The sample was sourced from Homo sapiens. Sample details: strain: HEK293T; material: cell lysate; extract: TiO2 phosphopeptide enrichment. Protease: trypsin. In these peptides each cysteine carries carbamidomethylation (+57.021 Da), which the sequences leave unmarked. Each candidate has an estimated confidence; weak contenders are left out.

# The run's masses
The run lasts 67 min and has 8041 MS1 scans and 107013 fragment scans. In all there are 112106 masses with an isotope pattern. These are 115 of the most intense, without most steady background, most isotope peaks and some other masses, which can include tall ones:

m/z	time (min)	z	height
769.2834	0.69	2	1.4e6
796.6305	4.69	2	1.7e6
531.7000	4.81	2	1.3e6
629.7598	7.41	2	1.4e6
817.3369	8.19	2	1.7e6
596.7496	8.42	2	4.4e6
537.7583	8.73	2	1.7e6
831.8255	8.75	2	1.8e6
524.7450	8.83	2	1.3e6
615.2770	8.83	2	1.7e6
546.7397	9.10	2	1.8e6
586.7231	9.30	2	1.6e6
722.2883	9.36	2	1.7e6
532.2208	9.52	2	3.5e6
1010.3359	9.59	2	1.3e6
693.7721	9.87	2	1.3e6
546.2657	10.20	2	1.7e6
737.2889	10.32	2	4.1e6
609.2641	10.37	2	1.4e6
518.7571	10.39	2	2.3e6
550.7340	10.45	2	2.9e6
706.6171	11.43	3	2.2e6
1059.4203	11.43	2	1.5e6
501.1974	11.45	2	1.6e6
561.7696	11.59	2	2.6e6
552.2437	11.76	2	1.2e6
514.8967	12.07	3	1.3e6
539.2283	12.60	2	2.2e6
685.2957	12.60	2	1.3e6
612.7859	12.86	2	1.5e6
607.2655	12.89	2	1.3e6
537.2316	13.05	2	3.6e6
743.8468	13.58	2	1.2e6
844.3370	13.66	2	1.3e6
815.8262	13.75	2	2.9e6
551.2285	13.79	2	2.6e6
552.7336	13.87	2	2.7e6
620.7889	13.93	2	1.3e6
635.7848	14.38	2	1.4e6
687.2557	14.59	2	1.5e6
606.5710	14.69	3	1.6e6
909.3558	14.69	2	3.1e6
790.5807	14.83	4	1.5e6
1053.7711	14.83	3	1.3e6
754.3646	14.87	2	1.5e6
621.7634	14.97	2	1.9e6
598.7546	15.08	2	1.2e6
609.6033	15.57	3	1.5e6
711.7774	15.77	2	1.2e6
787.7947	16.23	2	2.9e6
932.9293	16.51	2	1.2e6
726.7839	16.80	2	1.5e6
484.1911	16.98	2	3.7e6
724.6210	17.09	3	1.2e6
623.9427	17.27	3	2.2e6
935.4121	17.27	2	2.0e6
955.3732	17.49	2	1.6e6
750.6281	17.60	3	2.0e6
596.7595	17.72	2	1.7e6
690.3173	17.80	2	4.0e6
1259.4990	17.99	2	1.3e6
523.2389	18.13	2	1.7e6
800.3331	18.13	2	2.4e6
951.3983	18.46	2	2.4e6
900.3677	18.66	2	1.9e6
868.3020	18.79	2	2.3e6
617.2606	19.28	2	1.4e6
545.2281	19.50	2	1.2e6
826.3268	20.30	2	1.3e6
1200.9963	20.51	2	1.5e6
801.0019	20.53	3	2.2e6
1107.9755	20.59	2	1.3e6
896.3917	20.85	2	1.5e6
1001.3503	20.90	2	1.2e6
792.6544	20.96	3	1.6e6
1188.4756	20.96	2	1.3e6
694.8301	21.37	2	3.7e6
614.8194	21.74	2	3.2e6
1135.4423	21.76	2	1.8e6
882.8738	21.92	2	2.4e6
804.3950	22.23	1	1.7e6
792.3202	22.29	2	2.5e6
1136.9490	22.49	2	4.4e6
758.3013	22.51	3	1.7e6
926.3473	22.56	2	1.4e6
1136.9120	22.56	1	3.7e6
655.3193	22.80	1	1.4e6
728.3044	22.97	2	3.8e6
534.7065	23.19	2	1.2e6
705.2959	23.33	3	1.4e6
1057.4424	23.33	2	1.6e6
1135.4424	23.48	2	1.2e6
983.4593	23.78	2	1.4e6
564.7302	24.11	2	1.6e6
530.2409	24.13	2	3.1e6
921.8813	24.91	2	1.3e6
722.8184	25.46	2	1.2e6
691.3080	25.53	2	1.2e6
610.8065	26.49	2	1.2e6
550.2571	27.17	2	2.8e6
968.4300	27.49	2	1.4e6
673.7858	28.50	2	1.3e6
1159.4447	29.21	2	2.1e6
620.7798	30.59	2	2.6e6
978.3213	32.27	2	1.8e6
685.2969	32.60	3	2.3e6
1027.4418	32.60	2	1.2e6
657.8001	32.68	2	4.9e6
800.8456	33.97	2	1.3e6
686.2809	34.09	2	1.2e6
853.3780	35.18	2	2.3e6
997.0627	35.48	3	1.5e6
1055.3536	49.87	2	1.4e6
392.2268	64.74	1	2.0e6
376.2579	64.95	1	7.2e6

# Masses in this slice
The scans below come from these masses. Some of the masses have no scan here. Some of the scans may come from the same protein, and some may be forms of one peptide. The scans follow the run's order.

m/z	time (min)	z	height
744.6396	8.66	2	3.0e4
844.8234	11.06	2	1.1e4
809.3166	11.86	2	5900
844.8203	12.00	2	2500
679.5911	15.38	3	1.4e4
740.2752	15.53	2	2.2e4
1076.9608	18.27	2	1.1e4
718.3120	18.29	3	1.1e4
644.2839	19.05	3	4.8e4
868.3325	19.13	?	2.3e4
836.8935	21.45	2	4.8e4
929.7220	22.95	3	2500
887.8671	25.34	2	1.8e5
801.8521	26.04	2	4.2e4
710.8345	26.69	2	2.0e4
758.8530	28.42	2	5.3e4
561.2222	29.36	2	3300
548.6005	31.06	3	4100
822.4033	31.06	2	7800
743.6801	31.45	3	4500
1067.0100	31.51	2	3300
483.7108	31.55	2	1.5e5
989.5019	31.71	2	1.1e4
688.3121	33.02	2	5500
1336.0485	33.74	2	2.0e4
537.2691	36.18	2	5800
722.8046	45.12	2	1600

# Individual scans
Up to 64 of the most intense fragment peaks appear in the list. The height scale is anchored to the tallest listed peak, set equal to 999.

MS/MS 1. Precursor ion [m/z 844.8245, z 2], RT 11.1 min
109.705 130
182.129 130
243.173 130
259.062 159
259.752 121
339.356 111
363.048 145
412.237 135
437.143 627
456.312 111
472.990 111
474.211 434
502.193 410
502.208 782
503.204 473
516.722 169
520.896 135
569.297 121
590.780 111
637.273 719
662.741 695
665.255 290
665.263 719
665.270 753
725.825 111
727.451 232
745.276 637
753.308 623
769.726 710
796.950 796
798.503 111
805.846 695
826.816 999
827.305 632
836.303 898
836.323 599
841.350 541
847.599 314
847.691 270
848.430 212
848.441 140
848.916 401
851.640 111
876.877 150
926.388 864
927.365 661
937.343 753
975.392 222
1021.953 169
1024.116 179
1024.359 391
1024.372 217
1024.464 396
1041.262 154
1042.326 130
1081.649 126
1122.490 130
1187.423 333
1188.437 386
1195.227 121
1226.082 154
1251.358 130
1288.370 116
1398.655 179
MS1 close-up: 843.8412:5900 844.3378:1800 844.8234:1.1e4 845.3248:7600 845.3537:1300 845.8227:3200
Identified fragments:
- 474.211: a5
- 502.208: b5
- 637.273: a6
- 662.741: y11²⁺
- 665.270: b6
- 745.276: y6-H2O
- 836.303: p-NH3²⁺
- 937.343: y8
- 1024.372: y9
- 1187.423: y10
Proposed peptide: YGGSHYSSSGY[Phospho]SNSR
Match confidence: 0.80
Competing matches: something unlisted (0.20)

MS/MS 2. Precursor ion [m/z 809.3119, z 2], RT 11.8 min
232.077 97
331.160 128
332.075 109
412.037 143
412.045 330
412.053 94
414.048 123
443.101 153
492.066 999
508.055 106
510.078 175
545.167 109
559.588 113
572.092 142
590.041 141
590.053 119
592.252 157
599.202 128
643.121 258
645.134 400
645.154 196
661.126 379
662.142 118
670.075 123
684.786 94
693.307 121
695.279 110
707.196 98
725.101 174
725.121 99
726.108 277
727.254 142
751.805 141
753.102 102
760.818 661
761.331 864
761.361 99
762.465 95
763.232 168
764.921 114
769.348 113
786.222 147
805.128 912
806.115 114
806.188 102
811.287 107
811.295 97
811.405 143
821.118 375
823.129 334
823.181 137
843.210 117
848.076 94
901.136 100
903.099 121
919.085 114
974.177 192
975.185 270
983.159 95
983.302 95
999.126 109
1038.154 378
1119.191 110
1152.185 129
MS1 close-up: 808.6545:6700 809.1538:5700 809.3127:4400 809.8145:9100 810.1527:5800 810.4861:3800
Identified fragments: -
Proposed peptide: unassigned

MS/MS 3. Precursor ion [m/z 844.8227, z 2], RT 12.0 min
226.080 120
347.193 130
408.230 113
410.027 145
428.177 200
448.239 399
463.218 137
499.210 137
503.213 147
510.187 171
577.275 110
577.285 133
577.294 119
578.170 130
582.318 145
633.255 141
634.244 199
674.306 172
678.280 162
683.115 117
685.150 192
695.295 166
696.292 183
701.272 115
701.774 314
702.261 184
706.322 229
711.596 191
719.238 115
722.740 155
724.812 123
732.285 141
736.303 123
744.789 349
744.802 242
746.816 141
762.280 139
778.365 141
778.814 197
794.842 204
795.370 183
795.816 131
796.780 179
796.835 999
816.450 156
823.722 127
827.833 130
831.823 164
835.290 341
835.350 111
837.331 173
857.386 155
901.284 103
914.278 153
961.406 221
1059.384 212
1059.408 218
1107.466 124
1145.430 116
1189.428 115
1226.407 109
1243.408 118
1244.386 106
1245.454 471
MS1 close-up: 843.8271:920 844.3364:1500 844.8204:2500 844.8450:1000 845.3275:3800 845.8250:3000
Identified fragments:
- 463.218: y4
- 857.386: y8
- 901.284: b8-H2O
- 1107.466: y10
- 1226.407: b11
Proposed peptide: Y[Phospho]GGSHYSSSGYSNSR
Match confidence: 0.25
Competing matches: YGGS[Phospho]HYSSSGYSNSR (0.20); YGGSHY[Phospho]SSSGYSNSR (0.10); something unlisted (0.45)

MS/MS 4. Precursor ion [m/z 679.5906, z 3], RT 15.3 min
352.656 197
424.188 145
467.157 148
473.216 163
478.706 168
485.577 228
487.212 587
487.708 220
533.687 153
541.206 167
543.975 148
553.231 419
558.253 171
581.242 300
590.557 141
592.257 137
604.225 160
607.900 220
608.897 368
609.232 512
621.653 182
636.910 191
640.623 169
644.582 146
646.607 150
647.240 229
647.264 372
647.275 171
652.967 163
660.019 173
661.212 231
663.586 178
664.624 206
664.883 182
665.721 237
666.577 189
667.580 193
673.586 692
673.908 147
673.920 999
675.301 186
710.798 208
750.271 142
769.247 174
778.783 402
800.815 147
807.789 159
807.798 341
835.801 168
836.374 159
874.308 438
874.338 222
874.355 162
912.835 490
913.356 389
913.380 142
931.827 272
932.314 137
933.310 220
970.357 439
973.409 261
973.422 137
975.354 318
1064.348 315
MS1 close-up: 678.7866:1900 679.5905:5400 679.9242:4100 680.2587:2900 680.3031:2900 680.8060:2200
Identified fragments:
- 424.188: b5
- 467.157: y8²⁺
- 487.212: b12²⁺
- 581.242: b14²⁺
- 608.897: y19³⁺
- 609.232: y19³⁺ 13C
- 647.240: y20³⁺
- 673.586: p-H2O³⁺
- 673.920: p-NH3³⁺
- 750.271: y14²⁺
- 778.783: y15²⁺
- 807.789: b18-H2O²⁺
- 835.801: y17²⁺
- 874.308: b19²⁺
- 912.835: y19²⁺
- 931.827: b20²⁺
- 933.310: y8
- 970.357: y20²⁺
- 973.409: b12
- 1064.348: y9
Proposed peptide: PDGPGGGPGGSHMGGNY[Phospho]GDDR
Match confidence: 0.99

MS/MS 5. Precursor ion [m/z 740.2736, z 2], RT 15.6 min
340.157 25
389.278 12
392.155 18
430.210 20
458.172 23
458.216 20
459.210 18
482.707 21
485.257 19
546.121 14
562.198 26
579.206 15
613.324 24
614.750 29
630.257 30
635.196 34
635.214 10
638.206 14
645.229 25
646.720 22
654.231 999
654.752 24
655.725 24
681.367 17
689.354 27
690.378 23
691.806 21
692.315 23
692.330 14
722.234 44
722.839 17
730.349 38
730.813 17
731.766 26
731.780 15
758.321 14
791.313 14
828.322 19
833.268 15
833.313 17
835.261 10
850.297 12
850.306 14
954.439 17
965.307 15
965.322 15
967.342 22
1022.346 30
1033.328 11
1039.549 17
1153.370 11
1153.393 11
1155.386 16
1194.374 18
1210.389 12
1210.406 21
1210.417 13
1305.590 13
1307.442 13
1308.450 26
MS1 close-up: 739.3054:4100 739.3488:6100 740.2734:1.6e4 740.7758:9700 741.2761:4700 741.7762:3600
Identified fragments:
- 458.172: internal PGMGD
- 630.257: b7
- 635.196: y4
- 645.229: y11-H2O²⁺
- 654.231: y11²⁺
- 722.234: y5
- 731.766: p-NH3²⁺
- 758.321: b8
- 828.322: b9-NH3
- 833.268: y6-NH3
- 850.297: y6
- 965.322: y7
- 1022.346: y8
- 1153.370: y9
- 1210.406: y10
- 1307.442: y11
Proposed peptide: TAPGMGDQSGCY[Phospho]R
Match confidence: 0.99

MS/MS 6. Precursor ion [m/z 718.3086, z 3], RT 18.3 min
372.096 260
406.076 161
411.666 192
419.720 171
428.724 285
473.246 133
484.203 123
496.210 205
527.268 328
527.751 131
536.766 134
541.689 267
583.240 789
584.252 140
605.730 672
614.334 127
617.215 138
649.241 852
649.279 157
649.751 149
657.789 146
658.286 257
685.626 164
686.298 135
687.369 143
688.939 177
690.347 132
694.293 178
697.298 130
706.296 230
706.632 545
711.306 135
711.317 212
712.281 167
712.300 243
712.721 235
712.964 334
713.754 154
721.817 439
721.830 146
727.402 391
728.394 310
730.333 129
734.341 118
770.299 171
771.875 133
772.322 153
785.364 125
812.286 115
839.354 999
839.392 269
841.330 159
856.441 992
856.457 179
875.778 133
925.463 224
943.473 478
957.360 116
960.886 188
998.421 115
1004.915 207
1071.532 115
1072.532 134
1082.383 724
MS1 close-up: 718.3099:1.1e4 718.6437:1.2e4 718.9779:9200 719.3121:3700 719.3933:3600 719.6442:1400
Identified fragments:
- 372.096: internal QY[Phospho]
- 411.666: y7-NH3²⁺
- 419.720: b7-H2O²⁺
- 428.724: b7²⁺
- 496.210: y4
- 527.268: b9-H2O²⁺
- 527.751: b9-NH3²⁺
- 541.689: y8²⁺
- 583.240: y5
- 605.730: y9²⁺
- 649.241: y10²⁺
- 649.279: b10-NH3²⁺
- 657.789: b10²⁺
- 711.306: y6
- 712.300: p-H2O³⁺
- 713.754: y11²⁺
- 721.817: b11²⁺
- 727.402: b6
- 770.299: y12²⁺
- 839.354: y7
- 856.441: b7
- 925.463: b8-H2O
- 943.473: b8
- 1071.532: b9
- 1072.532: b9 13C
- 1082.383: y8
Proposed peptide: KINEELESQY[Phospho]QQSM[Oxidation]DSK
Match confidence: 0.99

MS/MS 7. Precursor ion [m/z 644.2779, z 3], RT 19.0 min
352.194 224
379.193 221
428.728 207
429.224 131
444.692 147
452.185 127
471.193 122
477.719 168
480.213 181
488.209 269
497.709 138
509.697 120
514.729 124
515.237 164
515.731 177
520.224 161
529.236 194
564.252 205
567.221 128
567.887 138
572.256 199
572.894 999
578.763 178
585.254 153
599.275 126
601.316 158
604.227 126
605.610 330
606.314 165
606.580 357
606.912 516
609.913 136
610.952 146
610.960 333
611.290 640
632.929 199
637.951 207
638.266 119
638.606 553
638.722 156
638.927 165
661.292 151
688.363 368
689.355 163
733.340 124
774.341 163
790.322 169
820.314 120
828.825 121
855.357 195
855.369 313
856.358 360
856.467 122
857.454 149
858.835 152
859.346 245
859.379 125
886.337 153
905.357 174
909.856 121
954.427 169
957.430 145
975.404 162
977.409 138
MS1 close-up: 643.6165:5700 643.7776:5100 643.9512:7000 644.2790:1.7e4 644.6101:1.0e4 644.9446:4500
Identified fragments:
- 352.194: b3
- 452.185: y6²⁺
- 514.729: b8²⁺
- 515.237: y4-NH3
- 572.894: y12³⁺
- 578.763: b9²⁺
- 606.580: y13³⁺
- 606.912: y13³⁺ 13C
- 638.266: p-H2O³⁺
- 638.606: p-NH3³⁺
- 733.340: b6-H2O
- 790.322: y11²⁺
- 820.314: b12-NH3²⁺
- 828.825: b12²⁺
- 858.835: y12²⁺
- 886.337: y6-NH3
Proposed peptide: LTHFDHYNQY[Phospho]EQQK
Match confidence: 0.90

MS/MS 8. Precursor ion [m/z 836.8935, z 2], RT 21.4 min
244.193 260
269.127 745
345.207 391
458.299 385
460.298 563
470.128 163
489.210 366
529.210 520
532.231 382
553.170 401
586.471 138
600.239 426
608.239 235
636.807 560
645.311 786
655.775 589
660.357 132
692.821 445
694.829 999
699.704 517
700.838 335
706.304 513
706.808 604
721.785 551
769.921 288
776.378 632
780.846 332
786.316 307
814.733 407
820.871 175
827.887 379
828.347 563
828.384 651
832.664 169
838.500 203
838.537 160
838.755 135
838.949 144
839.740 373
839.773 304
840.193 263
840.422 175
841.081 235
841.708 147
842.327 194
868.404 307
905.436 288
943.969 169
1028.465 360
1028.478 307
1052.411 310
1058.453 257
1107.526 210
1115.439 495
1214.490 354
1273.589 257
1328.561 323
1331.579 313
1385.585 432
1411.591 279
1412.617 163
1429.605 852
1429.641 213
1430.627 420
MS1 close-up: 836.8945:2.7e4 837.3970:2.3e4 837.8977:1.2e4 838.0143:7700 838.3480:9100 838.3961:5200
Identified fragments:
- 345.207: y3
- 458.299: y4
- 470.128: internal PY[Phospho]E
- 489.210: b4
- 608.239: b9²⁺
- 645.311: b5
- 655.775: b10-H2O²⁺
- 706.304: b11-H2O²⁺
- 706.808: b11-H2O²⁺ 13C
- 827.887: p-H2O²⁺
- 828.384: p-NH3²⁺
- 1028.465: y8
- 1328.561: b10
- 1411.591: b11-H2O
- 1429.605: b11
Proposed peptide: LCQSRPY[Phospho]ETITPK
Match confidence: 0.70
Competing matches: LCQSRPYET[Phospho]ITPK (0.15)

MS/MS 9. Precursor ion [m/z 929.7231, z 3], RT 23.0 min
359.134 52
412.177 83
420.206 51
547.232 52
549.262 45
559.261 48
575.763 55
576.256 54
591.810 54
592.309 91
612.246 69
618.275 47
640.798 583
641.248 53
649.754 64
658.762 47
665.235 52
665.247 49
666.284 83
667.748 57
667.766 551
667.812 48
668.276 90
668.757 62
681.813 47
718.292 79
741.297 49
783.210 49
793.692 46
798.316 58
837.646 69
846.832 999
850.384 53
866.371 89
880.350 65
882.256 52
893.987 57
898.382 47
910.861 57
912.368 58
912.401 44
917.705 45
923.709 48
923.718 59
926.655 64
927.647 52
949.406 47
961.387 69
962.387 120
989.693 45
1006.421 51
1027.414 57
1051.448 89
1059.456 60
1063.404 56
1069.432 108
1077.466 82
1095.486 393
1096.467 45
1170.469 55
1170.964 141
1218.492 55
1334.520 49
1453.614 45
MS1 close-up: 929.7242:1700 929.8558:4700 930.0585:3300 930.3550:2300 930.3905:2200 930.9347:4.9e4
Identified fragments:
- 549.262: b6
- 658.762: y11-H2O²⁺
- 667.766: y11²⁺
- 718.292: y12²⁺
- 798.316: y13²⁺
- 846.832: y14²⁺
- 866.371: b9
- 910.861: y15²⁺
- 923.709: p-H2O³⁺
- 949.406: b10-H2O
- 961.387: y16²⁺
- 1063.404: y8
- 1069.432: y18²⁺
- 1077.466: b11-H2O
- 1095.486: b11
- 1170.469: y20²⁺
- 1170.964: y20²⁺ 13C
- 1334.520: y11
- 1453.614: b14
Proposed peptide: SSSSVTTSETQPCTPSSSDY[Phospho]SDLQR
Match confidence: 0.55
Competing matches: SSSSVTTSETQPCTPSSSDYS[Phospho]DLQR (0.20); SSSSVTTSETQPCTPSSS[Phospho]DYSDLQR (0.15); something unlisted (0.10)

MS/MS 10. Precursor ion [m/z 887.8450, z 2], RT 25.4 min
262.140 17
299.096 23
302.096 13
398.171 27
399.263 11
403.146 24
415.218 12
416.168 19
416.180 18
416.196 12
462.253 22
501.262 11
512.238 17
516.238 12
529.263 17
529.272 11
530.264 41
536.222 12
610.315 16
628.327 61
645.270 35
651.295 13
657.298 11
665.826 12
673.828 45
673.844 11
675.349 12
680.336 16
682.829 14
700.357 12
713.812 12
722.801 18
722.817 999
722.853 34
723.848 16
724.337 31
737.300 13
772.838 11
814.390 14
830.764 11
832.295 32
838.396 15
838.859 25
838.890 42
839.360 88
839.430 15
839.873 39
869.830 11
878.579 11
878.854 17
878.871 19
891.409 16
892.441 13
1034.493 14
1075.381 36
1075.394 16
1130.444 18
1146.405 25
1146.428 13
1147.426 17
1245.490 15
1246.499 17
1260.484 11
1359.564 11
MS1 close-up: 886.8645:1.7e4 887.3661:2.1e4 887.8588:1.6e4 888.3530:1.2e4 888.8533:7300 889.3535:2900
Identified fragments:
- 262.140: y2
- 302.096: b3
- 403.146: b4
- 462.253: y4
- 516.238: b5
- 645.270: b6
- 737.300: y13²⁺
- 838.859: p-H3PO4²⁺
- 878.854: p-H2O²⁺
- 1130.444: y10
Proposed peptide: DGETLEGS[Phospho]DAEESLDK
Match confidence: 0.80
Competing matches: DGETLEGSDAEES[Phospho]LDK (0.10)

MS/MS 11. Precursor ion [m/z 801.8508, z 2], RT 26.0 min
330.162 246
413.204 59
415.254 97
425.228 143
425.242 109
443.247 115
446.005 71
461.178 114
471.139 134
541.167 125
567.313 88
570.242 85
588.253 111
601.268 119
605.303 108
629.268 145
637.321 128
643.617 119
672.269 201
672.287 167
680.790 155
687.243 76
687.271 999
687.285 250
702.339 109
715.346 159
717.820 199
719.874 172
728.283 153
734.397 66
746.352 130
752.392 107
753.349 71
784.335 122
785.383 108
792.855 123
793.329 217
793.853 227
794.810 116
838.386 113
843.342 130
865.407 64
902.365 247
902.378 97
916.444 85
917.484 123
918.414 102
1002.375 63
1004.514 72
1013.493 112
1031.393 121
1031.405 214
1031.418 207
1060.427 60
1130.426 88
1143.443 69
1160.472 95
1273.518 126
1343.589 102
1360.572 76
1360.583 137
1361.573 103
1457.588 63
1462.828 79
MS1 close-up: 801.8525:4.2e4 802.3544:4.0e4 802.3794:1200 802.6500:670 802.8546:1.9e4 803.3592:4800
Identified fragments:
- 330.162: b3
- 415.254: a4
- 425.242: b4-H2O
- 443.247: b4
- 461.178: y3
- 541.167: internal PEY[Phospho]A
- 672.269: y11-NH3²⁺
- 680.790: y11²⁺
- 687.271: y5
- 792.855: p-H2O²⁺
- 793.329: p-NH3²⁺
- 902.365: y7
- 916.444: b8
- 1013.493: b9
- 1031.405: y8
- 1143.443: y9-NH3
- 1160.472: y9
- 1273.518: y10
- 1360.572: y11
- 1361.573: y11 13C
Proposed peptide: LESLEETNPEY[Phospho]AK
Match confidence: 0.99

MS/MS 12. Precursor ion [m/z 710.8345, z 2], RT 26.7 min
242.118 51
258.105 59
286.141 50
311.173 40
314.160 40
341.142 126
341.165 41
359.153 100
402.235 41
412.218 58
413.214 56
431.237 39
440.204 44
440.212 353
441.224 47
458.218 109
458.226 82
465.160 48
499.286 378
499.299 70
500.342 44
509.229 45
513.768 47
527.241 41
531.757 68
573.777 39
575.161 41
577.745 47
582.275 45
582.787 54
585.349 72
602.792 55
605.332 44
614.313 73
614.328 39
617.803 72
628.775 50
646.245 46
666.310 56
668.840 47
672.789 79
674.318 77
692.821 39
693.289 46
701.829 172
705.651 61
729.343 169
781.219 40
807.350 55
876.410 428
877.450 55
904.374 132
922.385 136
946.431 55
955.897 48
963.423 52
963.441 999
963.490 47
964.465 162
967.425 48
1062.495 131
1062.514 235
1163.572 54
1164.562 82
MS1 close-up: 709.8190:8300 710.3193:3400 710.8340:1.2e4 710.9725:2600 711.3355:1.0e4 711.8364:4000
Identified fragments:
- 258.105: b3
- 341.142: b4-H2O
- 359.153: b4
- 402.235: y4
- 440.212: b5-H2O
- 458.226: b5
- 465.160: internal SFDD
- 499.286: y5
- 527.241: b6-H2O
- 531.757: y10²⁺
- 573.777: y11-NH3²⁺
- 582.275: y11²⁺
- 614.313: y6
- 617.803: y12²⁺
- 674.318: b7-H2O
- 701.829: p-H2O²⁺
- 729.343: y7
- 807.350: b8
- 876.410: y8
- 904.374: b9-H2O
- 922.385: b9
- 946.431: y9-NH3
- 963.441: y9
- 1062.514: y10
- 1163.572: y11
Proposed peptide: GEATVSFDDPPSAK
Match confidence: 0.99

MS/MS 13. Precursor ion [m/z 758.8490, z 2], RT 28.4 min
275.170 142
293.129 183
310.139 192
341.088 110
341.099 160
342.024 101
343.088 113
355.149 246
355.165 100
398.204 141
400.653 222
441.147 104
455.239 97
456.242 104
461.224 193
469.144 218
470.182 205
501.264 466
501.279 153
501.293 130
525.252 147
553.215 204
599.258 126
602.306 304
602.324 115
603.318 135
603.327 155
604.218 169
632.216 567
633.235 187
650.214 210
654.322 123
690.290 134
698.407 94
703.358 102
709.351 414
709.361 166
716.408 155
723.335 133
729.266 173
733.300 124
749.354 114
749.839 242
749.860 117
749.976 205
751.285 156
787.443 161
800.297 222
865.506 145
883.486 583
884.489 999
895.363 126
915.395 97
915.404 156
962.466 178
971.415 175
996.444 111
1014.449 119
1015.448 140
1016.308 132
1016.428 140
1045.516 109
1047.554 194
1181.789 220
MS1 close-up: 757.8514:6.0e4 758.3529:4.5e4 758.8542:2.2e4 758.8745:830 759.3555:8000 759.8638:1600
Identified fragments: -
Proposed peptide: unassigned

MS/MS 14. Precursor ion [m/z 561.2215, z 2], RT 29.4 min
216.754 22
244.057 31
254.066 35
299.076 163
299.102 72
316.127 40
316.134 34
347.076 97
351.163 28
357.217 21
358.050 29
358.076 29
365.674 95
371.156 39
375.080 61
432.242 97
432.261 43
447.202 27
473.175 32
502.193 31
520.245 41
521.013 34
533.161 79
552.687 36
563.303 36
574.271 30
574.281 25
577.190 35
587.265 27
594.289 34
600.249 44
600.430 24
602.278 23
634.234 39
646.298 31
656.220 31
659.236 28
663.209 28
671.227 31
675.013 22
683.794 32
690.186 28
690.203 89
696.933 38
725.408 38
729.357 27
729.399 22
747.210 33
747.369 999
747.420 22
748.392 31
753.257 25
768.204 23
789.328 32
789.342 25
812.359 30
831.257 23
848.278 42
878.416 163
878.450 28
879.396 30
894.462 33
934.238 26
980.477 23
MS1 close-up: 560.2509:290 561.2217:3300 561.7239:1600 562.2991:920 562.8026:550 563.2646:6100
Identified fragments:
- 347.076: a2
- 357.217: y3-H2O
- 365.674: y6-NH3²⁺
- 375.080: b2
- 432.242: y4
- 502.193: internal WEGE
- 533.161: a3
- 690.203: b4
- 729.357: y6-H2O
- 747.210: b5
- 747.369: y6
- 878.416: y7
Proposed peptide: Y[Phospho]MWEGEVK
Match confidence: 0.95

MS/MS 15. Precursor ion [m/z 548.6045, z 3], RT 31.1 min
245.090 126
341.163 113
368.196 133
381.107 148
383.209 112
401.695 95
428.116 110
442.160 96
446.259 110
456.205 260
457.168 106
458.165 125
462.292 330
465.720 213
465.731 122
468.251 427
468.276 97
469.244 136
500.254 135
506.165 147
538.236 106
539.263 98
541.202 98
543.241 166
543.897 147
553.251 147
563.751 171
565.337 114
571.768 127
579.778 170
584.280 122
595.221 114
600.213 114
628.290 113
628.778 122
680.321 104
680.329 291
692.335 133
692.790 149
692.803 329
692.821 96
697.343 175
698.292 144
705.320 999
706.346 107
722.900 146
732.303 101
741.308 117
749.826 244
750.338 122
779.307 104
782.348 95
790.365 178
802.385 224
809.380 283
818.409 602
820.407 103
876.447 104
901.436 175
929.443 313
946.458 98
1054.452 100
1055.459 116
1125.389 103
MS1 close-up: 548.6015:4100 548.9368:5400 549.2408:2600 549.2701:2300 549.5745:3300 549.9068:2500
Identified fragments:
- 341.163: b6-NH3²⁺
- 456.205: internal KDPD
- 458.165: internal LY[Phospho]T
- 462.292: y4
- 468.251: b4-H2O
- 579.778: y9²⁺
- 628.290: y10-H2O²⁺
- 628.778: y10-NH3²⁺
- 680.329: b6-H2O
- 692.335: y11-H2O²⁺
- 692.803: b11²⁺
- 692.821: y11-NH3²⁺
- 705.320: y5
- 809.380: b7-NH3
- 818.409: y6
- 929.443: y7-NH3
- 946.458: y7
Proposed peptide: ELKDPDQLY[Phospho]TTLK
Match confidence: 0.99

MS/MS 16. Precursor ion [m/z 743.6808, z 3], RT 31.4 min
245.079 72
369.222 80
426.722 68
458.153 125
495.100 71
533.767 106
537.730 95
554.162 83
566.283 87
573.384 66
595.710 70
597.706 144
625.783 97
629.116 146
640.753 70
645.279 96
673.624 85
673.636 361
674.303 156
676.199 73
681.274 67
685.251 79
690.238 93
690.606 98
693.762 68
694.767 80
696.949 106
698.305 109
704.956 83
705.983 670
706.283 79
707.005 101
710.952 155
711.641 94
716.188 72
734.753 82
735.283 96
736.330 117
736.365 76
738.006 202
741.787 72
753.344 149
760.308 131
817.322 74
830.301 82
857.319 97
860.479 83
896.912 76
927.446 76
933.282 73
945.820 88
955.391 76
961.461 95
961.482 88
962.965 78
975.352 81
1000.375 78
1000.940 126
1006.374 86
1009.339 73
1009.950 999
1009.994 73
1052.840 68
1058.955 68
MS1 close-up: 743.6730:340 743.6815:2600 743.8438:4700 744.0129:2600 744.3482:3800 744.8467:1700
Identified fragments:
- 426.722: y8²⁺
- 533.767: y10²⁺
- 566.283: b5
- 673.636: y18³⁺
- 705.983: y19³⁺
- 738.006: p-NH3³⁺
- 753.344: y13²⁺
- 1000.940: y18-H2O²⁺
- 1009.950: y18²⁺
Proposed peptide: LPPEEASPY[Phospho]VVDHGESGPLR
Match confidence: 0.90

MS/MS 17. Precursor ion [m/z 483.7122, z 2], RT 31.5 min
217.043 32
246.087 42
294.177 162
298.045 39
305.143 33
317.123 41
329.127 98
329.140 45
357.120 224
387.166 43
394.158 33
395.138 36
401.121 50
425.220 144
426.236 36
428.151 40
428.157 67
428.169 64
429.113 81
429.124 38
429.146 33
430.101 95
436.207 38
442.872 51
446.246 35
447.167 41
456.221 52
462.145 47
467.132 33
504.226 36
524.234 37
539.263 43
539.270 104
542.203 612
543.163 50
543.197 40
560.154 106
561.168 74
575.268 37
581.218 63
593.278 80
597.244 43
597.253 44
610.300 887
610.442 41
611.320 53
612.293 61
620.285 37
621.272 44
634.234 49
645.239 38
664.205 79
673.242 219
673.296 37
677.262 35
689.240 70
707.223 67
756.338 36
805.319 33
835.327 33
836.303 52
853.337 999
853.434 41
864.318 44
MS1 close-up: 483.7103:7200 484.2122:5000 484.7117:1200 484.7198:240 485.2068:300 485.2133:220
Identified fragments:
- 294.177: y2
- 329.127: a2
- 357.120: b2
- 425.220: y3
- 428.157: b3
- 429.113: internal Y[Phospho]AN
- 539.263: y4
- 542.203: b4
- 560.154: internal Y[Phospho]ANM
- 593.278: y5-NH3
- 610.300: y5
- 673.242: b5
- 836.303: y6-NH3
- 853.337: y6
Proposed peptide: IY[Phospho]ANMFK
Match confidence: 0.99

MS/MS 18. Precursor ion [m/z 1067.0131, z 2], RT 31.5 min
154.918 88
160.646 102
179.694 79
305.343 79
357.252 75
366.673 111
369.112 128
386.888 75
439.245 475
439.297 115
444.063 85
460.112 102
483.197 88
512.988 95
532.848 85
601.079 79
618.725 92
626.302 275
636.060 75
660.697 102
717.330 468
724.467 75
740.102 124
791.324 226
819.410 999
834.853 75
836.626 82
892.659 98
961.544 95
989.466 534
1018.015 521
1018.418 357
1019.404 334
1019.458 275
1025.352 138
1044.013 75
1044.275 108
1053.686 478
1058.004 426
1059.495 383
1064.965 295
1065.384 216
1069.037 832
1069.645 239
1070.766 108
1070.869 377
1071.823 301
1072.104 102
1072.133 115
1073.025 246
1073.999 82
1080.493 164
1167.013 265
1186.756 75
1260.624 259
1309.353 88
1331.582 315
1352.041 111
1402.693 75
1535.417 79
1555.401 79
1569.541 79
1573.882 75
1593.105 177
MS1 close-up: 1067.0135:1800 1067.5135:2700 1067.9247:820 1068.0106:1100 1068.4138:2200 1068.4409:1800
Identified fragments:
- 439.245: b4
- 819.410: b8
- 1018.015: p-H3PO4²⁺
- 1058.004: p-H2O²⁺
- 1059.495: b10-NH3
- 1260.624: b12
Proposed peptide: RPGQAPPDQEALQVVY[Phospho]ER
Match confidence: 0.60
Competing matches: something unlisted (0.40)

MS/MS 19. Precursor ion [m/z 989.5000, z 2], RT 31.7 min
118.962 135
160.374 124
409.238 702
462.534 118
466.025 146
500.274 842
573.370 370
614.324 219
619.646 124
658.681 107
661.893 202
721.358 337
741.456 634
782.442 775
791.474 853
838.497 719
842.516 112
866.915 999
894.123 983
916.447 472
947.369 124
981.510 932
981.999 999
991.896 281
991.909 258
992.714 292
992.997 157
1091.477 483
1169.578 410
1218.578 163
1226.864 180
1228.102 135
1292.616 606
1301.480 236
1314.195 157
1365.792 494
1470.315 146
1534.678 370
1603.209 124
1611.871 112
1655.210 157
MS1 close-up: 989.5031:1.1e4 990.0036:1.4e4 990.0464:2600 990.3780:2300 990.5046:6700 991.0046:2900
Identified fragments:
- 500.274: b4
- 573.370: y5
- 614.324: b6
- 741.456: y7
- 838.497: y8
- 866.915: b16²⁺
- 916.447: b17²⁺
- 1534.678: b14
Proposed peptide: KLEEGGPVY[Phospho]SPPAEVVVK
Match confidence: 0.65
Competing matches: KLEEGGPVYS[Phospho]PPAEVVVK (0.25)

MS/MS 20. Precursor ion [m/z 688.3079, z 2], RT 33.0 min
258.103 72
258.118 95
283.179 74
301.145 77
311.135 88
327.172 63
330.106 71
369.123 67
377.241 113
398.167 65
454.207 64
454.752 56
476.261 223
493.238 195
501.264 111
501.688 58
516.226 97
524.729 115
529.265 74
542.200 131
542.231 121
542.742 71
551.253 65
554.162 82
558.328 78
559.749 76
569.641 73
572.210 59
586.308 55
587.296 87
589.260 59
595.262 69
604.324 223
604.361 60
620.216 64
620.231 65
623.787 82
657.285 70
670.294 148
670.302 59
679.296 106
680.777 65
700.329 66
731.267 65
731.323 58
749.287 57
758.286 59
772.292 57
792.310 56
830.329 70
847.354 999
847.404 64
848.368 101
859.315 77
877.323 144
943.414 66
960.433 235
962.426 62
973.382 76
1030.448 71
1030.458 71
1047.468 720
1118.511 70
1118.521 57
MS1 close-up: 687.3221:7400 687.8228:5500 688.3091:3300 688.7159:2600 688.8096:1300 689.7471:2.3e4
Identified fragments:
- 258.103: b3
- 311.135: b4-H2O
- 398.167: b5-H2O
- 476.261: y4
- 501.264: a6
- 529.265: b6
- 542.200: internal LY[Phospho]QG
- 551.253: y9-NH3²⁺
- 559.749: y9²⁺
- 572.210: internal SLY[Phospho]Q
- 587.296: y5-NH3
- 604.324: y5
- 623.787: y11²⁺
- 679.296: p-H2O²⁺
- 772.292: b7
- 830.329: y6-NH3
- 847.354: y6
- 943.414: y7-NH3
- 960.433: y7
- 1030.448: y8-NH3
- 1047.468: y8
- 1118.511: y9
Proposed peptide: EAGASLY[Phospho]QGLMR
Match confidence: 0.99

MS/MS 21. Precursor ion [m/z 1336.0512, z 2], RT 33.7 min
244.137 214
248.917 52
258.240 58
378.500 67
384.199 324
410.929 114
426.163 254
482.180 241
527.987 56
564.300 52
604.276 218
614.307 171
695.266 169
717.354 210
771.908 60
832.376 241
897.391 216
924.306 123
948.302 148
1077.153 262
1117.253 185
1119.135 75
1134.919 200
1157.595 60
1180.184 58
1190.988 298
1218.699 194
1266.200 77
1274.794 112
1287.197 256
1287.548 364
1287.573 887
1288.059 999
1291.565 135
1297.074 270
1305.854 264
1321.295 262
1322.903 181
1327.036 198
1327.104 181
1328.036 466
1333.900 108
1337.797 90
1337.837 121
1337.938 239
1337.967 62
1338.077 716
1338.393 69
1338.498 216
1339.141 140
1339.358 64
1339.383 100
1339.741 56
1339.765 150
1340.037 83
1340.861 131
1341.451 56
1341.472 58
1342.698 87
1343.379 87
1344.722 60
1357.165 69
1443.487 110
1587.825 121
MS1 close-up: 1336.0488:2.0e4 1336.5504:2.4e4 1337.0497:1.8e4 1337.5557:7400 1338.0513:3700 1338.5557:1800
Identified fragments:
- 244.137: b2
- 384.199: b4-H3PO4
- 482.180: b4
- 604.276: y5
- 717.354: y6
- 832.376: y7
- 924.306: b8
- 1327.036: p-H2O²⁺
Proposed peptide: RSAS[Phospho]PDDDLGSSNWEAADLGNEER
Match confidence: 0.75
Competing matches: RS[Phospho]ASPDDDLGSSNWEAADLGNEER (0.10)

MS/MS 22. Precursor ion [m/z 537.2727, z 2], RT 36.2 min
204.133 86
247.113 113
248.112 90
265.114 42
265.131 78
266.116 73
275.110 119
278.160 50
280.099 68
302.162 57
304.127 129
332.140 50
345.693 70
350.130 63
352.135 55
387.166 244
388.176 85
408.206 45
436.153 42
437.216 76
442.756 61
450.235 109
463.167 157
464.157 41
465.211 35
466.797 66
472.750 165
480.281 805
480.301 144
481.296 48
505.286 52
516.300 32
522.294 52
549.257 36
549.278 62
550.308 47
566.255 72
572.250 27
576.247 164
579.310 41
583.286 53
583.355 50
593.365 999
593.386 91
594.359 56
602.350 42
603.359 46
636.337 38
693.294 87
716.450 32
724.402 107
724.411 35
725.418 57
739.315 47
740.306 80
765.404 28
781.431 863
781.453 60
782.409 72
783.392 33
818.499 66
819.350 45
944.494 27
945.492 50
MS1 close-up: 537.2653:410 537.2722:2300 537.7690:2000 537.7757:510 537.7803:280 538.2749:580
Identified fragments:
- 204.133: y2
- 265.114: a2
- 350.130: b3
- 352.135: internal YGM
- 463.167: b4-H2O
- 472.750: y8²⁺
- 480.281: y4
- 576.247: b5-H2O
- 593.365: y5
- 724.402: y6
- 739.315: b6-H2O
- 781.431: y7
- 944.494: y8
Proposed peptide: EYGMIYLGK
Match confidence: 0.99

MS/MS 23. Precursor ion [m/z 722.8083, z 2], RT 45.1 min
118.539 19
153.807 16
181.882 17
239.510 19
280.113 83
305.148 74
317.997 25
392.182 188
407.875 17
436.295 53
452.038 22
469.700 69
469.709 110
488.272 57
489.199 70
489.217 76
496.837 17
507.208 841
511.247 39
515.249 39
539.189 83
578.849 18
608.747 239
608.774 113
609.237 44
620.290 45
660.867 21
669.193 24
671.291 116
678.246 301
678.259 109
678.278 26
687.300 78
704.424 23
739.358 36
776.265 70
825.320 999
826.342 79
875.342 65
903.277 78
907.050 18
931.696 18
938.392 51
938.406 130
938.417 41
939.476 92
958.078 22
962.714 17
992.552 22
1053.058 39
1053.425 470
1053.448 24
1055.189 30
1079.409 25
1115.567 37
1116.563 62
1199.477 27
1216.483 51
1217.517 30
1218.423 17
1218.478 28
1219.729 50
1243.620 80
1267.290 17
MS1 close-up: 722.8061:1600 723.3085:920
Identified fragments:
- 392.182: b3
- 469.709: y8²⁺
- 489.199: b4-H2O
- 507.208: b4
- 608.747: y10²⁺
- 620.290: b5
- 678.246: y6
- 825.320: y7
- 938.406: y8
- 1053.425: y9
- 1079.409: b8-H2O
- 1199.477: y10-NH3
- 1216.483: y10
Proposed peptide: DLYDIFY[Phospho]SSGGK
Match confidence: 0.90

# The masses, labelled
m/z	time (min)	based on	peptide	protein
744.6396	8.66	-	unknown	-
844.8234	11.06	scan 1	YGGSHYSSSGY[Phospho]SNSR (uncertain)	SRSF8, if the peptide is right
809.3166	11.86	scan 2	unknown	-
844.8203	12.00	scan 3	Y[Phospho]GGSHYSSSGYSNSR (only a guess)	SRSF8, if the peptide is right
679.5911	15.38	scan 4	PDGPGGGPGGSHMGGNY[Phospho]GDDR	FUS
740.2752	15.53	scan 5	TAPGMGDQSGCY[Phospho]R	RBM4 (or a close relative)
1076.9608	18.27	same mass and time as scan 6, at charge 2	KINEELESQY[Phospho]QQSM[Oxidation]DSK	SMAP
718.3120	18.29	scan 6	KINEELESQY[Phospho]QQSM[Oxidation]DSK	SMAP
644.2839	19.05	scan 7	LTHFDHYNQY[Phospho]EQQK	CHD7
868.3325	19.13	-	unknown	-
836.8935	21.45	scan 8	LCQSRPY[Phospho]ETITPK (site uncertain)	ZNF318
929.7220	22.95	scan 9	SSSSVTTSETQPCTPSSSDY[Phospho]SDLQR (site uncertain)	VASP
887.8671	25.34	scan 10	DGETLEGS[Phospho]DAEESLDK (site uncertain)	CHD7
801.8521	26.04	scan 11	LESLEETNPEY[Phospho]AK	ZNF318
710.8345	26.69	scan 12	GEATVSFDDPPSAK	FUS (or a close relative)
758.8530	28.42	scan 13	unknown	-
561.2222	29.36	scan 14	Y[Phospho]MWEGEVK	ZNF318
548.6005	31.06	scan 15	ELKDPDQLY[Phospho]TTLK	KAT2A
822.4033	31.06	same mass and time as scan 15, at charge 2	ELKDPDQLY[Phospho]TTLK	KAT2A
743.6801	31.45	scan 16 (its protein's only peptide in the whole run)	LPPEEASPY[Phospho]VVDHGESGPLR	SEC24C (rests on one peptide)
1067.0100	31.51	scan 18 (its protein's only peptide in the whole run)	RPGQAPPDQEALQVVY[Phospho]ER (uncertain)	GGA2, if the peptide is right (rests on one peptide)
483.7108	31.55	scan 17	IY[Phospho]ANMFK	FKBP5
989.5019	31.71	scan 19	KLEEGGPVY[Phospho]SPPAEVVVK (site uncertain)	LETM1
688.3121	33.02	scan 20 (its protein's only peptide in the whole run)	EAGASLY[Phospho]QGLMR	PIEZO1 (rests on one peptide)
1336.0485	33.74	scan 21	RSAS[Phospho]PDDDLGSSNWEAADLGNEER (site uncertain)	SMAP
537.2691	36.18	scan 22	EYGMIYLGK	SND1
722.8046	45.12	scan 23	DLYDIFY[Phospho]SSGGK	ZNF318

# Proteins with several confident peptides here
- Scans 4 and 12: 2 peptides of RNA-binding protein FUS (FUS, P35637). These scans cover residues 335-348 and 452-472 of its 526 residues. 1 of the peptides could also come from a close relative.
- Scans 6 and 21: 2 peptides of Small acidic protein (SMAP, O00193). These scans cover residues 14-37 and 75-91 of its 183 residues.
- Scans 7 and 10: 2 peptides of Chromodomain-helicase-DNA-binding protein 7 (CHD7, Q9P2D1). These scans cover residues 66-79 and 2949-2964 of its 2997 residues.
- Scans 8, 11, 14 and 23: 4 peptides of Zinc finger protein 318 (ZNF318, Q5VUA4). These scans cover residues 579-591, 1567-1578, 1680-1692 and 1817-1824 of its 2279 residues.